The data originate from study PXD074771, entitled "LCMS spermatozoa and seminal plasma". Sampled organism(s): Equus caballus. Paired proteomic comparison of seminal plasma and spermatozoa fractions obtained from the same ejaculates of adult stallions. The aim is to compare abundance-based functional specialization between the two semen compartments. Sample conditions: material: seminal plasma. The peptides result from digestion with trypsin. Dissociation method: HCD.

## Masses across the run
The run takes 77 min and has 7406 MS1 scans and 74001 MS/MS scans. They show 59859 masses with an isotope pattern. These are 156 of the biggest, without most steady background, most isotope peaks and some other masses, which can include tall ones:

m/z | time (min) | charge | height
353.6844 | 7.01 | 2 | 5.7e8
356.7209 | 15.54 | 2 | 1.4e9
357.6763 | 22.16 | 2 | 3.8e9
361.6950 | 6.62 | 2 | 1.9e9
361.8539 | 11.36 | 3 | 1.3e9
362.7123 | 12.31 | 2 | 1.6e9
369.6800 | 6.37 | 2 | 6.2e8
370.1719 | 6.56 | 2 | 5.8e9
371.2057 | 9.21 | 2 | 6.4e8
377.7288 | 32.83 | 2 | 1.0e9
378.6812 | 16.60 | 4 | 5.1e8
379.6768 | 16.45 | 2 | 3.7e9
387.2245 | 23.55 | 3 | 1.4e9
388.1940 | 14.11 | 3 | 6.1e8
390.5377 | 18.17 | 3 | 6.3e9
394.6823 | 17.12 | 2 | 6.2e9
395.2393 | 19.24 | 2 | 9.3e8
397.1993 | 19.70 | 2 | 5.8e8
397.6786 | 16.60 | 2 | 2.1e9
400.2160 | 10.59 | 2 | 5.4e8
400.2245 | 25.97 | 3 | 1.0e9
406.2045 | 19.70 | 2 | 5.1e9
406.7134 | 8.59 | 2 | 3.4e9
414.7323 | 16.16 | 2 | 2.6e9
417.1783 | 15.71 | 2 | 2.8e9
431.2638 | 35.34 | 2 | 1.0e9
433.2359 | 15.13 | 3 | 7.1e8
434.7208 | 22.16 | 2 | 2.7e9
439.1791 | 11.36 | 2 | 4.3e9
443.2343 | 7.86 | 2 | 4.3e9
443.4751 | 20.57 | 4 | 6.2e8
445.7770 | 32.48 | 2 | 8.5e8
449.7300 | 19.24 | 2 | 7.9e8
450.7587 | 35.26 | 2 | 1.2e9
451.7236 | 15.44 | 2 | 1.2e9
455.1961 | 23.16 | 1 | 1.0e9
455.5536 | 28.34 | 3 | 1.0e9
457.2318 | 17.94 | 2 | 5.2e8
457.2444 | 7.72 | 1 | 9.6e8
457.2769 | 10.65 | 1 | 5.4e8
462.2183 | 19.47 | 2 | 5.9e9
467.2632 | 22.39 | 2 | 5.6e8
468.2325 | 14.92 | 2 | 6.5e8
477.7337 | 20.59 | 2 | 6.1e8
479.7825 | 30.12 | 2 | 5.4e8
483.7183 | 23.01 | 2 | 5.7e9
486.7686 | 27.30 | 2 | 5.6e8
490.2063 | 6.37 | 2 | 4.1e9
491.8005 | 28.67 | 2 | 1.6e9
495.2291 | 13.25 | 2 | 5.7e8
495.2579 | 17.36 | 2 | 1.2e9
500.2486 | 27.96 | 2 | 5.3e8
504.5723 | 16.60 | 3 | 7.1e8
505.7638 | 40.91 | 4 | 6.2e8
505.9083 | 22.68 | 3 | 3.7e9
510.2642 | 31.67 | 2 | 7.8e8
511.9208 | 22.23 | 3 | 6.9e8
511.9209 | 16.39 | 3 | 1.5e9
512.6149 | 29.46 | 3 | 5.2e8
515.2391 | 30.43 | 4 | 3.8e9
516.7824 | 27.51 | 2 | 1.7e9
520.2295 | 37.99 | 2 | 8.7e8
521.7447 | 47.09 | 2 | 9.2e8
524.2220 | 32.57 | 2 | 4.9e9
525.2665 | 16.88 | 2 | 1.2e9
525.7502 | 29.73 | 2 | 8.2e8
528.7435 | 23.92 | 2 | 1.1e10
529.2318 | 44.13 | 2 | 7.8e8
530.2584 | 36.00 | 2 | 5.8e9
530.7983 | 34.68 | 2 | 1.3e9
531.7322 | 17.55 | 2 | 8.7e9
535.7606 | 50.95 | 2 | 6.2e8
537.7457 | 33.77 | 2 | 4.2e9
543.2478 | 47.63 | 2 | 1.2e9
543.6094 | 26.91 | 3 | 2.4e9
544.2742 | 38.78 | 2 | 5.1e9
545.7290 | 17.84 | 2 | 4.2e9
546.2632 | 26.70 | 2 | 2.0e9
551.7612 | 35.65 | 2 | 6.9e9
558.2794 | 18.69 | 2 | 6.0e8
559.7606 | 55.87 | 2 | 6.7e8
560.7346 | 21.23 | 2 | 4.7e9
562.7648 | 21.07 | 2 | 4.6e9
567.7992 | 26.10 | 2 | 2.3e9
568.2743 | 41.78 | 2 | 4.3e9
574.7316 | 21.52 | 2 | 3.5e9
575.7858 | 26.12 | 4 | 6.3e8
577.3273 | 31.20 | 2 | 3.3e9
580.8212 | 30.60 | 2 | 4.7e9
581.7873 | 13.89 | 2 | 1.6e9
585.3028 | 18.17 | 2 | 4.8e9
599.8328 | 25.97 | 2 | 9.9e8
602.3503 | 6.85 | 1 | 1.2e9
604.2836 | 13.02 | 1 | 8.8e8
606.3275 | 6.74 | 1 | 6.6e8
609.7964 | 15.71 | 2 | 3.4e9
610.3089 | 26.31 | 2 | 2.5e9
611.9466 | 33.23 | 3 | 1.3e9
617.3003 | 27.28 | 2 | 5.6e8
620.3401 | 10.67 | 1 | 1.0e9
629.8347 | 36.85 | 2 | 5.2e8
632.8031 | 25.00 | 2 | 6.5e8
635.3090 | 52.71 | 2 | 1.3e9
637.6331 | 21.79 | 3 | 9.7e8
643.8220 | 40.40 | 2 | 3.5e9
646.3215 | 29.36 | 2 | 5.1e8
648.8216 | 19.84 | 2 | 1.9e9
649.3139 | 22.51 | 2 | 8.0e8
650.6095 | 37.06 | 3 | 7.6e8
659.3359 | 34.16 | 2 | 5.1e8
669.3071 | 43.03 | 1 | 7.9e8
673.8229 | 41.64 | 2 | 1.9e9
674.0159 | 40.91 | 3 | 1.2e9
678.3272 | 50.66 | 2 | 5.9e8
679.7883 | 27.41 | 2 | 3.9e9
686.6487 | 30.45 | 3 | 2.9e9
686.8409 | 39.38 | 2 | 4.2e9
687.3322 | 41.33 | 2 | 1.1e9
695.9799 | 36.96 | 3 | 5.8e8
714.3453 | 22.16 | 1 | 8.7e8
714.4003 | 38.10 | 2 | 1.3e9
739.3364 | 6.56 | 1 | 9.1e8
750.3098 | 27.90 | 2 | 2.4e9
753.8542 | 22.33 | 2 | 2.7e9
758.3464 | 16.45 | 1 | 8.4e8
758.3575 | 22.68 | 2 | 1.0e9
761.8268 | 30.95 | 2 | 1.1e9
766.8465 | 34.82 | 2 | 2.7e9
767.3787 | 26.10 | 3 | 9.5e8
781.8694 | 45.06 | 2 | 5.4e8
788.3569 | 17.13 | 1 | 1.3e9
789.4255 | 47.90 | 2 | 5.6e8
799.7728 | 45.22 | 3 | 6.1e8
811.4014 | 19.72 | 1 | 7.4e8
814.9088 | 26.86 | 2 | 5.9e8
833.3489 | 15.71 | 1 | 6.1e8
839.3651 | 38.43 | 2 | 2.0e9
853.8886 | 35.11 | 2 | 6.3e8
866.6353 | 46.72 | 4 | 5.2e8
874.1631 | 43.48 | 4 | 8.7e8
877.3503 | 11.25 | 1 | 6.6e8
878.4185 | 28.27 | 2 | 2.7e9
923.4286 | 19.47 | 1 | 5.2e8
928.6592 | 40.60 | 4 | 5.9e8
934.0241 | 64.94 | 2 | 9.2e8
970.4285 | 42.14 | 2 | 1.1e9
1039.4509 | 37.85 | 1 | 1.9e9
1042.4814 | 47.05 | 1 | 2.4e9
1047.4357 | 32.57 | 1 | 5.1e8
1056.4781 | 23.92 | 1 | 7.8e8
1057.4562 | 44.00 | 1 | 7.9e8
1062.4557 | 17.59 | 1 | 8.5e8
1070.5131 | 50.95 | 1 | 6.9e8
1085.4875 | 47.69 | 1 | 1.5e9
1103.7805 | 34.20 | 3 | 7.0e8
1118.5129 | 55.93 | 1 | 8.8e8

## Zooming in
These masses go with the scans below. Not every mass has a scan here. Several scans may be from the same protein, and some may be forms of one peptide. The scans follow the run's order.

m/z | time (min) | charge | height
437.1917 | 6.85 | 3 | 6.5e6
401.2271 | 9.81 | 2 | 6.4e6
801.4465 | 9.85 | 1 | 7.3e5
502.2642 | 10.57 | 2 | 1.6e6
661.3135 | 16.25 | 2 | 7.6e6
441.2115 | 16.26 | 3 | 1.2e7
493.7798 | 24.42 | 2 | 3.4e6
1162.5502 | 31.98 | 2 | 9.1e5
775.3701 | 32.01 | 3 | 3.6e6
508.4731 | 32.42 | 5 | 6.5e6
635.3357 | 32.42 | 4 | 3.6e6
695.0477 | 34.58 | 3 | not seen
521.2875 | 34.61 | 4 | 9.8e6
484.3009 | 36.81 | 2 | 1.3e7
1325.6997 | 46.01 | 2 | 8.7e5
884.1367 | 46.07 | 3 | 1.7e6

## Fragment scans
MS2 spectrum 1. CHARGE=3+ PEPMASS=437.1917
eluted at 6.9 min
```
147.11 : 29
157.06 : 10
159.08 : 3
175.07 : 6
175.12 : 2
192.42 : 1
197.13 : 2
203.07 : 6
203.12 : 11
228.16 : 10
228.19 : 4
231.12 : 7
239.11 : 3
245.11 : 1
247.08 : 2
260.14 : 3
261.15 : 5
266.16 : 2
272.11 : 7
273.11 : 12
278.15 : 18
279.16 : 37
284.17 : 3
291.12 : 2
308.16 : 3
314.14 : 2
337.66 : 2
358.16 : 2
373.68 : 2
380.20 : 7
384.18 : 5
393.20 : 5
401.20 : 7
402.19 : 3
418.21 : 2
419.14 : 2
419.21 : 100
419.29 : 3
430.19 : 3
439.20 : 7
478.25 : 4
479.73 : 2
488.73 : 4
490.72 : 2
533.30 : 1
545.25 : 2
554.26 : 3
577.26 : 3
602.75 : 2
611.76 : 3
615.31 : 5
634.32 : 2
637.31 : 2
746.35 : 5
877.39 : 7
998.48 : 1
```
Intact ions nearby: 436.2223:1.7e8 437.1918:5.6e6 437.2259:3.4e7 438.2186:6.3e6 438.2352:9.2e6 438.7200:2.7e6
Ranking:
1. SDMVMMHGHHK, high
Ions assigned:
ion	m/z
y1	147.11
y2	284.17
y4	478.25
y5	615.31
y5++	308.16
y6	746.35
y6++	373.68
y7	877.39
y7++	439.20
y8++	488.73
y9++	554.26
y10++	611.76
b2	203.07
y2-H2O	266.16
y4-NH3++	231.12
a2	175.07

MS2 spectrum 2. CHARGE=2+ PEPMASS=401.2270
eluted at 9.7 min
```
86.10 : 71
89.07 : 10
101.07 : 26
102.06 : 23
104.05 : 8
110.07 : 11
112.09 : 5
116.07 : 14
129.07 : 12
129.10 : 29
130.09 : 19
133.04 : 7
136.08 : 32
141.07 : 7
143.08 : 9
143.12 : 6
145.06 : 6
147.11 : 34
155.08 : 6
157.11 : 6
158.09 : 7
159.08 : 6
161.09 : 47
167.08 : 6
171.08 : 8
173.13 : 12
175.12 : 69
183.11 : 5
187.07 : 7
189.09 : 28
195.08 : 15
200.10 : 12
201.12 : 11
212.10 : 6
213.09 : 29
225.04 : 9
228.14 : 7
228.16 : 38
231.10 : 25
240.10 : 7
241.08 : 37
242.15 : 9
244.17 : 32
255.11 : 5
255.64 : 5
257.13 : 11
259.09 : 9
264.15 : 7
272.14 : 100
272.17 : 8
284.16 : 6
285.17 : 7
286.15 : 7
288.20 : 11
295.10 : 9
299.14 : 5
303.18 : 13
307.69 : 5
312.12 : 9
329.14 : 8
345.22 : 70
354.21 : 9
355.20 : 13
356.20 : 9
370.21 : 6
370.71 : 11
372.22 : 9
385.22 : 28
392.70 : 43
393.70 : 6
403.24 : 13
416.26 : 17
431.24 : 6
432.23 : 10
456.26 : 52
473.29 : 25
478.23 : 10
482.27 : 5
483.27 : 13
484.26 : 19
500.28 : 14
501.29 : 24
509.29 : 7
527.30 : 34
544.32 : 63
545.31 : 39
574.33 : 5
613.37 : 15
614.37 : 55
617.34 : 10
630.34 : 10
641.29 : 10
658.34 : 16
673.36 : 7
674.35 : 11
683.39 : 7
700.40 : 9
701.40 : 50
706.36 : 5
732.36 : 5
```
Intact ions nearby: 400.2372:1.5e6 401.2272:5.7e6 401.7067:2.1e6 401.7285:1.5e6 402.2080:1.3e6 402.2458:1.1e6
Ranking:
1. TSLQQPK, high
Ions assigned:
ion	m/z
y1	147.11
y2	244.17
y3	372.22
y4	500.28
y5	613.37
y6	700.40
b2	189.09
y1-H2O	129.10
y1-NH3	130.09
y3-H2O	354.21
y4-H2O	482.27
b2-H2O	171.08
b3-H2O	284.16
a2	161.09
immonium L/I	86.10
immonium Q	101.07

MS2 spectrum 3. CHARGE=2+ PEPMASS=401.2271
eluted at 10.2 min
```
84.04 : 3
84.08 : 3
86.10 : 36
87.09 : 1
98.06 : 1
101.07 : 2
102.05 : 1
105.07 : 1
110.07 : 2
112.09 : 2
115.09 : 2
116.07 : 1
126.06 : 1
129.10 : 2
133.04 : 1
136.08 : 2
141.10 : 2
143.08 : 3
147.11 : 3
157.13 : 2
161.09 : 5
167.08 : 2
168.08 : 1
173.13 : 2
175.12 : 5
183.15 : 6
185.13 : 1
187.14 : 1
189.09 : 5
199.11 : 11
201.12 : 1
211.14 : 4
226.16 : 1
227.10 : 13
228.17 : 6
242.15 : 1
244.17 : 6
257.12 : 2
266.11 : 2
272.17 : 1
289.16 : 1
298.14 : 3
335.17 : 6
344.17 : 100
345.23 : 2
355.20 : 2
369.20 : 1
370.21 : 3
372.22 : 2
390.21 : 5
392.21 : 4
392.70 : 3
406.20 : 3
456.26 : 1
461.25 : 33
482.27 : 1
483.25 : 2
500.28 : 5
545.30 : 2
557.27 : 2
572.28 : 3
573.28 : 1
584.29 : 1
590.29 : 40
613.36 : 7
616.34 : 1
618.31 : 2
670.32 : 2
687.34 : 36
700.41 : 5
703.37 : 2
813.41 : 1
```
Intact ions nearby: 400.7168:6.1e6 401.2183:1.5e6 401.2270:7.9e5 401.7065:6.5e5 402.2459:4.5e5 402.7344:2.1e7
Same precursor as scan 2. Recurring here: scan 2's b2, y1, y2, y3, y4, y5 and y6.
Ranking:
1. TSLQQPK, high
Ions assigned:
ion	m/z
y1	147.11
y2	244.17
y3	372.22
y4	500.28
y5	613.36
y6	700.41
b2	189.09
y1-H2O	129.10
y2-H2O	226.16
y3-NH3	355.20
y4-H2O	482.27
y4-NH3	483.25
a2	161.09
immonium Q-NH3	84.04
immonium K-NH3	84.08
immonium L/I	86.10
immonium Q	101.07
Another precursor seems to contribute: IPEATNR (2+, m/z 400.72): y1 175.12, b2 211.14, y2 289.16, y3 390.21, y4 461.25, y5 590.29, y6 687.34

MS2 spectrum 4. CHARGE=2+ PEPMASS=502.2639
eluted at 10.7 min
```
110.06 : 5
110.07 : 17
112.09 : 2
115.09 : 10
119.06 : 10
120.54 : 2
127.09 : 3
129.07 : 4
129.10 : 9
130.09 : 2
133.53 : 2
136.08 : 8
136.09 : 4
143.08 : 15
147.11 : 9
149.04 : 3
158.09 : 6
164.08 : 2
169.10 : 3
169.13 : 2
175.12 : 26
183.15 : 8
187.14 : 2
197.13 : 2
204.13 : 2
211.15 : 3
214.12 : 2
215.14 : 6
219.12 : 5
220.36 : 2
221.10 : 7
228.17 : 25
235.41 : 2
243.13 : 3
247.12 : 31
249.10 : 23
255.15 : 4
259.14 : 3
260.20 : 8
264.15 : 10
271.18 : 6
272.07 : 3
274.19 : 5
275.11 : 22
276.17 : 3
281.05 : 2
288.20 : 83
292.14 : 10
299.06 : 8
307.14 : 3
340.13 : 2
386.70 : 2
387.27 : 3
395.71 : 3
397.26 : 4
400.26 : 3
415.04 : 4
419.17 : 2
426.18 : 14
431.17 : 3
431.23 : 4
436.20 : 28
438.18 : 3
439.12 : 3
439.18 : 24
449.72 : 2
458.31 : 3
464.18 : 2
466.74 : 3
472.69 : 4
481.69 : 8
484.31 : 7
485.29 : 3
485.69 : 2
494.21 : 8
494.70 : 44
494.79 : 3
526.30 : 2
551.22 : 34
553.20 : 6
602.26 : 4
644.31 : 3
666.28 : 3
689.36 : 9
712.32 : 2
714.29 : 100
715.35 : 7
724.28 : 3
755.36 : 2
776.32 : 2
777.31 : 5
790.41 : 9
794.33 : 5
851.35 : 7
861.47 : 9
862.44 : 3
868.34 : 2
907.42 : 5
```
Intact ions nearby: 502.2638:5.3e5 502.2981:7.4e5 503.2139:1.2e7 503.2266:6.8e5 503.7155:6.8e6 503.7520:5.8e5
Ranking:
1. AAATYEHIK, fairly high
Ions assigned:
ion	m/z
y1	147.11
y2	260.20
y3	397.26
y4	526.30
y5	689.36
y6	790.41
y6++	395.71
y7++	431.23
y8++	466.74
b2	143.08
b3	214.12
y1-H2O	129.10
y1-NH3	130.09
a2	115.09
immonium H	110.07
immonium Y	136.08

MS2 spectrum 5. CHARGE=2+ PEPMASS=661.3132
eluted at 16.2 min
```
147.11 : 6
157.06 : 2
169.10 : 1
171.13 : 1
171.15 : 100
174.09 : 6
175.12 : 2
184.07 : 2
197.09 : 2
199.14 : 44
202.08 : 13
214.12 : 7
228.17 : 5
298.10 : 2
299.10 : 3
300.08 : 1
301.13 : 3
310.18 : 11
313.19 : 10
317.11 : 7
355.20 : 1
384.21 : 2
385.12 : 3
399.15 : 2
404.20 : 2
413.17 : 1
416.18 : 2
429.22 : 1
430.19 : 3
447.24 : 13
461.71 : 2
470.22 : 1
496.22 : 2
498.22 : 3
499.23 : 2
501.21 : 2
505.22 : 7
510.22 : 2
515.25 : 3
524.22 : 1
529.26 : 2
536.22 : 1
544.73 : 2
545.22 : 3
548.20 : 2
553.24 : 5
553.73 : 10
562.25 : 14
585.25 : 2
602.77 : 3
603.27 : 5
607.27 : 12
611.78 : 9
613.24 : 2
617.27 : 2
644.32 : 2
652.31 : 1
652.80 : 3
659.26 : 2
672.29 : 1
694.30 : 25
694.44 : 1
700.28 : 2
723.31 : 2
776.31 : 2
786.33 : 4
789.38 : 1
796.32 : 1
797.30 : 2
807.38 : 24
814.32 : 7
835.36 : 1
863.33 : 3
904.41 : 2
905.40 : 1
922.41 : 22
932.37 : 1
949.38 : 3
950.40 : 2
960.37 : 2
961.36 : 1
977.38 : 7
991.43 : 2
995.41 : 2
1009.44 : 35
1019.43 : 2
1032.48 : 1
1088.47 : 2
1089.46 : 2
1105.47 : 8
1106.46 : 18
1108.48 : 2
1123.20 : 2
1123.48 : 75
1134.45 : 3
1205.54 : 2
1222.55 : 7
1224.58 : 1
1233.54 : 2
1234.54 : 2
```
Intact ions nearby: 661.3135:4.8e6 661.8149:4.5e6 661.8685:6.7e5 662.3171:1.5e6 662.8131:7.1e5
Ranking:
1. VVNSDLSC(cam)HYK, high
Ions assigned:
ion	m/z
y1	147.11
y2	310.18
y3	447.24
y4	607.27
y5	694.30
y6	807.38
y6++	404.20
y7	922.41
y7++	461.71
y8	1009.44
y8++	505.22
y9	1123.48
y9++	562.25
y10	1222.55
y10++	611.78
b2	199.14
b3	313.19
b5	515.25
y3-H2O	429.22
y6-H2O	789.38
y8-H2O	991.43
y8-H2O++	496.22
y9-H2O	1105.47
y9-NH3	1106.46
y9-H2O++	553.24
y9-NH3++	553.73
y10-H2O++	602.77
y10-NH3++	603.27
b5-NH3	498.22
a2	171.15
p-H2O++	652.31
p-NH3++	652.80
internal NS-CO	174.09
internal NS-H2O	184.07
internal NS	202.08
internal VN	214.12
internal C(cam)H	298.10
internal NSD-H2O	299.10
internal NSD	317.11
internal VNSD	416.18
internal NSDL	430.19
internal SC(cam)HY	548.20

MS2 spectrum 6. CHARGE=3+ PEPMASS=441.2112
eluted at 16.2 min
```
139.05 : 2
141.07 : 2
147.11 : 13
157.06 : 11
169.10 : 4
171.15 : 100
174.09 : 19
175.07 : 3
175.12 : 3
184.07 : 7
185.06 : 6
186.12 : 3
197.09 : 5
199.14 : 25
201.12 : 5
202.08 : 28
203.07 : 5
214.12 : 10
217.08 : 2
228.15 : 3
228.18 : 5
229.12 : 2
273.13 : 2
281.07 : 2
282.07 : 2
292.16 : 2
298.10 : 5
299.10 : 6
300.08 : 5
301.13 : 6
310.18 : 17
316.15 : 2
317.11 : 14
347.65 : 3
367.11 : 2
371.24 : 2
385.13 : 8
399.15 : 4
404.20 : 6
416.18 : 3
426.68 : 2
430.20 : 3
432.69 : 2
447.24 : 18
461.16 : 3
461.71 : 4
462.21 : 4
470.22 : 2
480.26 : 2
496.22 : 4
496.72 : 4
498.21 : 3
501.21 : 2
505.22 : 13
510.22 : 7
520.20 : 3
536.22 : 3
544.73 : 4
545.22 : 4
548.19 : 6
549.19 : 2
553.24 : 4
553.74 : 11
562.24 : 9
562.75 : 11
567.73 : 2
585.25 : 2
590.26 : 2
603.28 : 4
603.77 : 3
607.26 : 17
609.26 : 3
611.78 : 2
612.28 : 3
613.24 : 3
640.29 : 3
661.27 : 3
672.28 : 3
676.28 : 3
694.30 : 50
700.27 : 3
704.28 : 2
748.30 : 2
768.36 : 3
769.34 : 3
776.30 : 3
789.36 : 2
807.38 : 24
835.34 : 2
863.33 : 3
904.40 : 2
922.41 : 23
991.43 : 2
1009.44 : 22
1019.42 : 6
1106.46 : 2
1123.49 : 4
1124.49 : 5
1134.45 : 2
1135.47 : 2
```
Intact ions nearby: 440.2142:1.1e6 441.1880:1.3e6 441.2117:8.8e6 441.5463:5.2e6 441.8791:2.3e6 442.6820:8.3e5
Same neutral mass as scan 5, at another charge and at about the same time. Recurring here: scan 5's y6, y6++, y7, y7++, y8, y8++, y9++ and y10++.
Ranking:
1. VVNSDLSC(cam)HYK, high
Ions assigned:
ion	m/z
y1	147.11
y2	310.18
y3	447.24
y4	607.26
y5	694.30
y5++	347.65
y6	807.38
y6++	404.20
y7	922.41
y7++	461.71
y8	1009.44
y8++	505.22
y9++	562.24
y10++	611.78
b2	199.14
y2-H2O	292.16
y5-H2O	676.28
y7-H2O	904.40
y8-H2O	991.43
y8-H2O++	496.22
y9-NH3	1106.46
y9-H2O++	553.24
y9-NH3++	553.74
b5-NH3	498.21
a2	171.15
internal NS-CO	174.09
internal SD-CO	175.07
internal NS-H2O	184.07
internal SD-H2O	185.06
internal VN-CO	186.12
internal LS	201.12
internal NS	202.08
internal SD	203.07
internal VN	214.12
internal DL	229.12
internal C(cam)H	298.10
internal NSD-H2O	299.10
internal SDL	316.15
internal NSD	317.11
internal SC(cam)H	385.13
internal VNSD	416.18
internal NSDL	430.20
internal SC(cam)HY	548.19
y7++ 13C	462.21
y8-H2O++ 13C	496.72
y9++ 13C	562.75

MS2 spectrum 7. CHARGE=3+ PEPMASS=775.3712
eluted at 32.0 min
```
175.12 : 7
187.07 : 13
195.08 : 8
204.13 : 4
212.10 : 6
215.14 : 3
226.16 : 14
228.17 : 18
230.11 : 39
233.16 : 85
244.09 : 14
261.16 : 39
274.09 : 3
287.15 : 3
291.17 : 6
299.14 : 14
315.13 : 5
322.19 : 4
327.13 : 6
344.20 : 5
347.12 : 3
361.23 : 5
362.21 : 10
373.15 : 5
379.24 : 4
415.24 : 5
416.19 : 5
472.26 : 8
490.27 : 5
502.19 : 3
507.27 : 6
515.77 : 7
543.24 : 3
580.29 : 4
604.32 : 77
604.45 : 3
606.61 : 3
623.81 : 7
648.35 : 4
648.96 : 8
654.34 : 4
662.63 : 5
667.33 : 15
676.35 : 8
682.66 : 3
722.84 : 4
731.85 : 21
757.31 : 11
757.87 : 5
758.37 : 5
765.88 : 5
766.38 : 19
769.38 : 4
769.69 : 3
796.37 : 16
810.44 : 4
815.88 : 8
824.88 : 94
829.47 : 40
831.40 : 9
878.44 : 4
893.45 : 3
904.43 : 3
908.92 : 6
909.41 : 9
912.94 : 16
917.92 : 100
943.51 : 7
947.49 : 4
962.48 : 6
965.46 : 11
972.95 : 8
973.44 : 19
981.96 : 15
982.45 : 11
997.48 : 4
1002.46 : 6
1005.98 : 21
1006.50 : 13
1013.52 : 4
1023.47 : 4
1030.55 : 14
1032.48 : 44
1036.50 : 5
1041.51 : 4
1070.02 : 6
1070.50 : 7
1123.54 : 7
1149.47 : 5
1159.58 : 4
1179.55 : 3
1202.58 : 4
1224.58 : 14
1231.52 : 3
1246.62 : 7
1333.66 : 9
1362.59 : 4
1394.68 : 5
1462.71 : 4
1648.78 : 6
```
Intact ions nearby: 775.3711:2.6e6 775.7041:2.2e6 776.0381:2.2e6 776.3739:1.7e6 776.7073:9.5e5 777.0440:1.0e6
Ranking:
1. FITQWGEESSESNPKPGQFR, high
Ions assigned:
ion	m/z
y1	175.12
y2	322.19
y4	507.27
y5	604.32
y7	829.47
y7++	415.24
y8	943.51
y8++	472.26
y9	1030.55
y9++	515.77
y10	1159.58
y10++	580.29
y11	1246.62
y11++	623.81
y12	1333.66
y12++	667.33
y13	1462.71
y13++	731.85
y14++	796.37
y15++	824.88
y16++	917.92
y17++	981.96
y18++	1032.48
b2	261.16
b3	362.21
b4	490.27
b5	676.35
y9-NH3	1013.52
y13-H2O++	722.84
y15-H2O++	815.88
y16-H2O++	908.92
y17-H2O++	972.95
y18-H2O++	1023.47
b3-H2O	344.20
b8-H2O	973.44
a2	233.16
a5	648.35
p-NH3+++	769.69
internal GE	187.07
internal NP	212.10
internal IT	215.14
internal PK	226.16
internal TQ	230.11
internal WGE	373.15
internal TQW	416.19
internal WGEE	502.19

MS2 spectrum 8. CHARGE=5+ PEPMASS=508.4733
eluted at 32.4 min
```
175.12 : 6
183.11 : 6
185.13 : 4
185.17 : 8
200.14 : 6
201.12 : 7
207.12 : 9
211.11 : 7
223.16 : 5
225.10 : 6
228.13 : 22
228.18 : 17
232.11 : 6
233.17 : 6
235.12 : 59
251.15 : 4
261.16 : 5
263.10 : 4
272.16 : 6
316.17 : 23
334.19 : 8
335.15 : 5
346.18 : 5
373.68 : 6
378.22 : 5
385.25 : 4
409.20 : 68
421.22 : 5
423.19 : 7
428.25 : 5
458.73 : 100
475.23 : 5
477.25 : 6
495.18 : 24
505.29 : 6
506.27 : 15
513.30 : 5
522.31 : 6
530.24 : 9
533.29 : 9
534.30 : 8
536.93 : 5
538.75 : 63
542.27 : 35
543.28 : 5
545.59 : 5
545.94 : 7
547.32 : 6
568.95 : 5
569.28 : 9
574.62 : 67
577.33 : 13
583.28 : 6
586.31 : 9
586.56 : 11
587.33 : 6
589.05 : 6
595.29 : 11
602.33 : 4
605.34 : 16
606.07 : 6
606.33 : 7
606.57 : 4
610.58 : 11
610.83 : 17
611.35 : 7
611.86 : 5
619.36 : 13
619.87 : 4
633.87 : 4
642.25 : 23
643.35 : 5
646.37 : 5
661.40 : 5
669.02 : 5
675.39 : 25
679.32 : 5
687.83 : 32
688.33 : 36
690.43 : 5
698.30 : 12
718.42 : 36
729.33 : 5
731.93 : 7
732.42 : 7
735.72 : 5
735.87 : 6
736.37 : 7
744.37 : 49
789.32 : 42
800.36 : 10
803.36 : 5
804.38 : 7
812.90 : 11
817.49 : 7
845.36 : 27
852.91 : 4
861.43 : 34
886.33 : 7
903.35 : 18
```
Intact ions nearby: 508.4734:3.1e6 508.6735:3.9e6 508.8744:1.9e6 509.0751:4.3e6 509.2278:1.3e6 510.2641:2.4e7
Ranking:
1. VPHSLALVPHLGQLC(cam)VADRENGR, high
Ions assigned:
ion	m/z
y1	175.12
y3	346.18
y4	475.23
y5++	316.17
y6++	373.68
y7++	409.20
y8++	458.73
y9++	538.75
y10++	595.29
y12++	687.83
y13++	744.37
y14++	812.90
y14+++	542.27
y15++	861.43
y15+++	574.62
y18+++	669.02
y20+++	735.72
b3	334.19
b4	421.22
b5	534.30
b6	605.34
b7	718.42
b8	817.49
b13++	675.39
b14++	731.93
y6-NH3	729.33
y7-NH3	800.36
y9-NH3++	530.24
y12-NH3++	679.32
y13-NH3++	735.87
y15-NH3++	852.91
b6-H2O	587.33
a7	690.43
internal SL-H2O	183.11
internal LA	185.13
internal SL	201.12
internal PH-CO	207.12
internal HL-CO	223.16
internal HS	225.10
internal PH	235.12
internal HL	251.15
internal SLA	272.16
internal SLAL	385.25
internal PHSLA	506.27
internal PHLGQ	533.29
internal PHSLAL	619.36
internal PHLGQL	646.37
y12++ 13C	688.33
y13-NH3++ 13C	736.37

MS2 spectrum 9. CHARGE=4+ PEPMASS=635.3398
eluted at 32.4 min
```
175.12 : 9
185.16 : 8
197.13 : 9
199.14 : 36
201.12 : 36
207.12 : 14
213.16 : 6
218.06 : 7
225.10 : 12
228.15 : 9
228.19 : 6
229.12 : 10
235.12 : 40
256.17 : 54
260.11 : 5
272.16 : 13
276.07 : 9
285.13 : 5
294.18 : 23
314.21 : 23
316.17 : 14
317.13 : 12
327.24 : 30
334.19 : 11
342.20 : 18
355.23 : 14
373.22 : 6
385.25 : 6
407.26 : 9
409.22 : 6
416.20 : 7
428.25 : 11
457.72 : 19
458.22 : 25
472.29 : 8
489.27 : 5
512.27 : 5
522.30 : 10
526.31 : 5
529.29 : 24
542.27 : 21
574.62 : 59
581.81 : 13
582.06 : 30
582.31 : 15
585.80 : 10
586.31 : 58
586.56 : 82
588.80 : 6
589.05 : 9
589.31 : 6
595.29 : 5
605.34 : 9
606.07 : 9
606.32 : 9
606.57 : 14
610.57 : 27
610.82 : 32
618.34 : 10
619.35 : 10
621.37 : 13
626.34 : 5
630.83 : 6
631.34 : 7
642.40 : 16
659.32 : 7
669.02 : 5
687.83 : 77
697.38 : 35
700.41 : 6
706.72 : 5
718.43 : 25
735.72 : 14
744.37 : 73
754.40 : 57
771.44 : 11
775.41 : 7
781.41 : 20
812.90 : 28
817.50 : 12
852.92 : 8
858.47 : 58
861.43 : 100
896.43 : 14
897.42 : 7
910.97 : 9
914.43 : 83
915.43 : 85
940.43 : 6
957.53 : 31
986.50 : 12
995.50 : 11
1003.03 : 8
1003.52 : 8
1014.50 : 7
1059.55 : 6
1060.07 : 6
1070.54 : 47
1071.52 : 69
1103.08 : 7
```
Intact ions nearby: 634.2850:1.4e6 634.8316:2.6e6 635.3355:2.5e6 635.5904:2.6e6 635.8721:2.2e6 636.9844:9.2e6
The same neutral mass as scan 8, at another charge and at about the same time. Shared peaks include scan 8's y12++, y13++, y14++, y14+++, y15++, y15+++, y18+++ and y20+++.
Ranking:
1. VPHSLALVPHLGQLC(cam)VADRENGR, high
Ions assigned:
ion	m/z
y1	175.12
y5	631.34
y5++	316.17
y10++	595.29
y11++	659.32
y12++	687.83
y13++	744.37
y14++	812.90
y14+++	542.27
y15++	861.43
y15+++	574.62
y16++	910.97
y18++	1003.03
y18+++	669.02
y19++	1059.55
y19+++	706.72
y20++	1103.08
y20+++	735.72
y21+++	781.41
y21++++	586.31
y22++++	610.57
b2	197.13
b3	334.19
b6	605.34
b7	718.43
b8	817.50
b10++	526.31
y15-NH3++	852.92
b7-H2O	700.41
p-H2O++++	630.83
internal SLA	272.16
internal SLAL	385.25
internal HSLA	409.22
internal PHSLAL	619.35
y21++++ 13C	586.56
y22++++ 13C	610.82

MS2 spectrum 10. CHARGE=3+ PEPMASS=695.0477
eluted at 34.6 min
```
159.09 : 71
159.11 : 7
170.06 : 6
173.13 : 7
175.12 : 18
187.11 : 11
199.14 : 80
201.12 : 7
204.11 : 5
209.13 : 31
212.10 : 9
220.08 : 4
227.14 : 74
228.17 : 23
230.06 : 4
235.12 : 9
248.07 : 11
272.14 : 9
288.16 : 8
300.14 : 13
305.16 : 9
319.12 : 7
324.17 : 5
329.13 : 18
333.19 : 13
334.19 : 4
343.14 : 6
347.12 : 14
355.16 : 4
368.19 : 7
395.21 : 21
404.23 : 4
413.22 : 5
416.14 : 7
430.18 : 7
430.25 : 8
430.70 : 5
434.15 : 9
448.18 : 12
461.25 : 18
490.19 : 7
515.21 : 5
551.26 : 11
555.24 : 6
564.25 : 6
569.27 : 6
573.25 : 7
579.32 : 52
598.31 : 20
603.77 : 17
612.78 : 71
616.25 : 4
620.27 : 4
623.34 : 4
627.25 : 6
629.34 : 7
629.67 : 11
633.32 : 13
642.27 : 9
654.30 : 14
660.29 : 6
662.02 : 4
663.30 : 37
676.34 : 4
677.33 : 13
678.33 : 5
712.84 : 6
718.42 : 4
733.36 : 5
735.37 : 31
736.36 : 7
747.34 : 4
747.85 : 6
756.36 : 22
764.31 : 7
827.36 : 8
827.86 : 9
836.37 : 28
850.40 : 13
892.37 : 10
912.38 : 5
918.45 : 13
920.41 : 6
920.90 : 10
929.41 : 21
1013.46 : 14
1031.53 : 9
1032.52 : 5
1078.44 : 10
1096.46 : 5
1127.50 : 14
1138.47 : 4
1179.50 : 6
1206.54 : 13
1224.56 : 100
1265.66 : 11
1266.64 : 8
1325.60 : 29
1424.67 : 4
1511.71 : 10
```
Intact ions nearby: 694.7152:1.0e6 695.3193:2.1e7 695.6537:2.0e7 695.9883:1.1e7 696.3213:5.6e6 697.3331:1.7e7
Ranking:
1. VPHSLALVPHLGQLC(cam)VADR as its M+1 isotope, medium
Ions assigned:
ion	m/z
y1	175.12
y5	620.27
y6	733.36
y8	918.45
y9	1031.53
y11	1265.66
y11++	633.32
y17+++	629.34
b3	334.19
b7	718.42
y2-H2O	272.14
y17+++ 13C	629.67

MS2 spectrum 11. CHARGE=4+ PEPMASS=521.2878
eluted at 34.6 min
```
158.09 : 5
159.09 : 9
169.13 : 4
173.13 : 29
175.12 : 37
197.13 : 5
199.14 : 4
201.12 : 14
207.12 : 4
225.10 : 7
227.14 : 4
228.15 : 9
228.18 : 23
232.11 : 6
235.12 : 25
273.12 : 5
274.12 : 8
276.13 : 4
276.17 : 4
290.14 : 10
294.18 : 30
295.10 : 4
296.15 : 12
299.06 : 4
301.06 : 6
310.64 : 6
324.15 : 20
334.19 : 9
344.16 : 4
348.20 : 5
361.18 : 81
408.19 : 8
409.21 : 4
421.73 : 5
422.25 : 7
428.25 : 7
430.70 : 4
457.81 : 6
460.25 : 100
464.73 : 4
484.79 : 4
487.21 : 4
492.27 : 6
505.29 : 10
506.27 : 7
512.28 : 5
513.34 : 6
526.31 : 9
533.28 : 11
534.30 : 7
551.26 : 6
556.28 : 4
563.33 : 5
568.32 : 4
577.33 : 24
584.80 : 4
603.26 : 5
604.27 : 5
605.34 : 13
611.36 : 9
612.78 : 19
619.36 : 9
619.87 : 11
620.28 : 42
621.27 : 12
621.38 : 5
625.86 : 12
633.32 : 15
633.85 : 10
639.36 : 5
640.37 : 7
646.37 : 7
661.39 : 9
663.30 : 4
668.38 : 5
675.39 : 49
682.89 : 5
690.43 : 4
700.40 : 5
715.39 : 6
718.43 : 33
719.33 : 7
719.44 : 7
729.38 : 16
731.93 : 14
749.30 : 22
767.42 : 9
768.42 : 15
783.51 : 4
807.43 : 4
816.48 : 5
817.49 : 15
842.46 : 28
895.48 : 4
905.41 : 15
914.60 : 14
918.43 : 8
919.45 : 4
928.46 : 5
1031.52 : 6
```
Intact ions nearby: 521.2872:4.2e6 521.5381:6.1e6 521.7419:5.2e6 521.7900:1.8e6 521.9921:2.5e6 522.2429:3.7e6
Against scan 9, the neutral mass is about 456.21 Da lighter. Shared peaks include that scan's b2, b3, b6, b7, b8, b10++ and y1. Shifted by that mass, divided by the ion's charge: scan 9's y14++ to 584.80 (y10++ here), y15++ to 633.32 (y11++ here).
Ranking:
1. VPHSLALVPHLGQLC(cam)VADR, high
Ions assigned:
ion	m/z
y1	175.12
y2	290.14
y3	361.18
y4	460.25
y5	620.28
y5++	310.64
y8	918.43
y9	1031.52
y10++	584.80
y11++	633.32
b2	197.13
b3	334.19
b5	534.30
b6	605.34
b7	718.43
b8	817.49
b10++	526.31
b12++	611.36
b13++	675.39
b14++	731.93
y1-NH3	158.09
y2-NH3	273.12
y3-NH3	344.16
y5-NH3	603.26
a2	169.13
a7	690.43
internal SL-CO	173.13
internal SL	201.12
internal PH-CO	207.12
internal HS	225.10
internal PH	235.12
internal LC(cam)	274.12
internal PHL	348.20
internal PHSLA	506.27
internal PHLGQ	533.28
internal PHSLAL	619.36

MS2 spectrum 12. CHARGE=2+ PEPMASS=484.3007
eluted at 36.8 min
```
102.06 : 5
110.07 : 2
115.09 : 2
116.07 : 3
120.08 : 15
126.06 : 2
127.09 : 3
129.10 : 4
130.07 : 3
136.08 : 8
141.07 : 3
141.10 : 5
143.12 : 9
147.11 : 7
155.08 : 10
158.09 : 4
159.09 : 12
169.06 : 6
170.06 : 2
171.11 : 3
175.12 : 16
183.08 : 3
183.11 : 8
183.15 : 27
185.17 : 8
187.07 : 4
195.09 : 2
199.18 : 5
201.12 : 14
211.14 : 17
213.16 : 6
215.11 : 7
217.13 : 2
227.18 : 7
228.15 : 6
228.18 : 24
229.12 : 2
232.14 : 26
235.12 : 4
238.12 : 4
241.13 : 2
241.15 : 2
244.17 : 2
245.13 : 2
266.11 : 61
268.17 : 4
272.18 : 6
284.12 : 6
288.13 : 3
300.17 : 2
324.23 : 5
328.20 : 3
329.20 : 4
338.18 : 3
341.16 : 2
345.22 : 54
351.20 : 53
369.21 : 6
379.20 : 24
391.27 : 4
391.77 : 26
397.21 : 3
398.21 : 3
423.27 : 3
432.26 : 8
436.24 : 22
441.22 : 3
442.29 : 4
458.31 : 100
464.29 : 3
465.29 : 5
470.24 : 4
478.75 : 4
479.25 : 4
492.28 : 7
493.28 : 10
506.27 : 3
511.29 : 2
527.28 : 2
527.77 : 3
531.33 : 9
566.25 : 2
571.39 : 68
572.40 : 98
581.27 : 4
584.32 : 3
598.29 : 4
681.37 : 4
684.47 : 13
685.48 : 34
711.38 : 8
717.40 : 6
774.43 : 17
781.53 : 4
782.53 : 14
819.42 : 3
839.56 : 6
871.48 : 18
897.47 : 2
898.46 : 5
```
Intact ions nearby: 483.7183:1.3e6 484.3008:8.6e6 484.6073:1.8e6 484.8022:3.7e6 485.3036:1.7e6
Ranking:
1. EGPLLILGR, high
Ions assigned:
ion	m/z
y1	175.12
y2	232.14
y3	345.22
y4	458.31
y5	571.39
y6	684.47
y7	781.53
y7++	391.27
b2	187.07
b3	284.12
b4	397.21
y1-NH3	158.09
y2-NH3	215.11
y3-NH3	328.20
b2-H2O	169.06
b3-H2O	266.11
b4-H2O	379.20
b5-H2O	492.28
a1	102.06
a4	369.21
internal GPL	268.17
internal PLL	324.23

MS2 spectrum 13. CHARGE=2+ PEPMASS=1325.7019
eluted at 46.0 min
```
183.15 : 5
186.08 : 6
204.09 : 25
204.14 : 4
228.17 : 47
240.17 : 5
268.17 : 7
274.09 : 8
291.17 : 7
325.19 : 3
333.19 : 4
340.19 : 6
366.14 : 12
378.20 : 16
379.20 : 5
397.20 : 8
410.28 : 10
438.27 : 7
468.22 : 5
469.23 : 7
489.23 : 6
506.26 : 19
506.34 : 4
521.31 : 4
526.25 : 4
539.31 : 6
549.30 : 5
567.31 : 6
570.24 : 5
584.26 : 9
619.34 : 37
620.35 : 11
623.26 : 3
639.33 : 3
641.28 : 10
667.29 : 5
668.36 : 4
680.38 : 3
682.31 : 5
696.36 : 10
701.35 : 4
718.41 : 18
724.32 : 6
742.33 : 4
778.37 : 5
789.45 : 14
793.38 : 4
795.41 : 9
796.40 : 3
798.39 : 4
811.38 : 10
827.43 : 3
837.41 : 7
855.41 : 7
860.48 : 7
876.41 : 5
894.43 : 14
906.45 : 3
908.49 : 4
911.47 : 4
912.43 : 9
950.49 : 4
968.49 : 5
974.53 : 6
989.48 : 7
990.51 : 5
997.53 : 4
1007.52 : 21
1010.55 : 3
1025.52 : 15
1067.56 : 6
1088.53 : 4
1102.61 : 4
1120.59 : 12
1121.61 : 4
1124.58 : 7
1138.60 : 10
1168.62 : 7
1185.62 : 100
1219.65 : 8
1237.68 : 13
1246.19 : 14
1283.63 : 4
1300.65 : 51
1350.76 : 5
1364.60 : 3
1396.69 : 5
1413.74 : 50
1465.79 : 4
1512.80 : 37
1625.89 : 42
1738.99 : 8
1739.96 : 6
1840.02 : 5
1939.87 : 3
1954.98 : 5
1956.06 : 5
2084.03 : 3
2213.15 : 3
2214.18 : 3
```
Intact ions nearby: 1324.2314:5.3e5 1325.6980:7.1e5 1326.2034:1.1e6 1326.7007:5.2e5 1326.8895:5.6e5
Ranking:
1. GLGPIEEDTILVIDPNNAAVLQSSGK, high
Ions assigned:
ion	m/z
y2	204.14
y3	291.17
y4	378.20
y5	506.26
y6	619.34
y7	718.41
y8	789.45
y9	860.48
y10	974.53
y12	1185.62
y13	1300.65
y14	1413.74
y15	1512.80
y16	1625.89
y17	1738.99
y18	1840.02
y21	2213.15
b4	325.19
b5	438.27
b6	567.31
b7	696.36
b8	811.38
b9	912.43
b10	1025.52
b11	1138.60
b12	1237.68
b13	1350.76
b14	1465.79
y5-NH3	489.23
y13-NH3	1283.63
y14-NH3	1396.69
b6-H2O	549.30
b8-H2O	793.38
b9-H2O	894.43
b10-H2O	1007.52
b11-H2O	1120.59
b12-H2O	1219.65
a5	410.28
a7	668.36
a10	997.53
internal LGP	268.17
internal PIE	340.19
internal PNNAA	468.22
internal PIEE	469.23
internal PIEED	584.26

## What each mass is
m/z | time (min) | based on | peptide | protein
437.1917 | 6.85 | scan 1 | SDMVMMHGHHK | Precursor peptide (Q28390)
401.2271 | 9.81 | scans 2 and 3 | TSLQQPK | Precursor peptide (Q28390)
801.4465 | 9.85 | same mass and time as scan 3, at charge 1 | TSLQQPK | Precursor peptide (Q28390)
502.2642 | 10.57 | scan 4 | AAATYEHIK | DHRS11
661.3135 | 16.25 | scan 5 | VVNSDLSC(cam)HYK | Precursor peptide (Q28390)
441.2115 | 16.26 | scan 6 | VVNSDLSC(cam)HYK | Precursor peptide (Q28390)
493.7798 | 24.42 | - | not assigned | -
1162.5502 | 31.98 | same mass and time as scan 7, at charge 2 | FITQWGEESSESNPKPGQFR | Precursor peptide (Q28390)
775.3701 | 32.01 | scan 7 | FITQWGEESSESNPKPGQFR | Precursor peptide (Q28390)
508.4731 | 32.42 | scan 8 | VPHSLALVPHLGQLC(cam)VADRENGR | Precursor peptide (Q28390)
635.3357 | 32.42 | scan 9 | VPHSLALVPHLGQLC(cam)VADRENGR | Precursor peptide (Q28390)
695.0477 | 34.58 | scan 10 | VPHSLALVPHLGQLC(cam)VADR as its M+1 isotope (uncertain) | Precursor peptide (Q28390), if the peptide is right
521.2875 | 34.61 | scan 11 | VPHSLALVPHLGQLC(cam)VADR | Precursor peptide (Q28390)
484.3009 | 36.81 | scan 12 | EGPLLILGR | Precursor peptide (Q28390)
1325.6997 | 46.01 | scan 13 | GLGPIEEDTILVIDPNNAAVLQSSGK | Precursor peptide (Q28390)
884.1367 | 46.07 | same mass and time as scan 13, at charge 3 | GLGPIEEDTILVIDPNNAAVLQSSGK | Precursor peptide (Q28390)

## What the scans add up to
- Scans 1, 2, 3, 5, 6, 7, 8, 9, 11, 12 and 13: 8 peptides of Precursor peptide (Q28390). These scans cover residues 215-225, 353-363, 371-377, 549-574, 610-618 and 664-706 of its 1020 residues. Scan 10 may belong here too.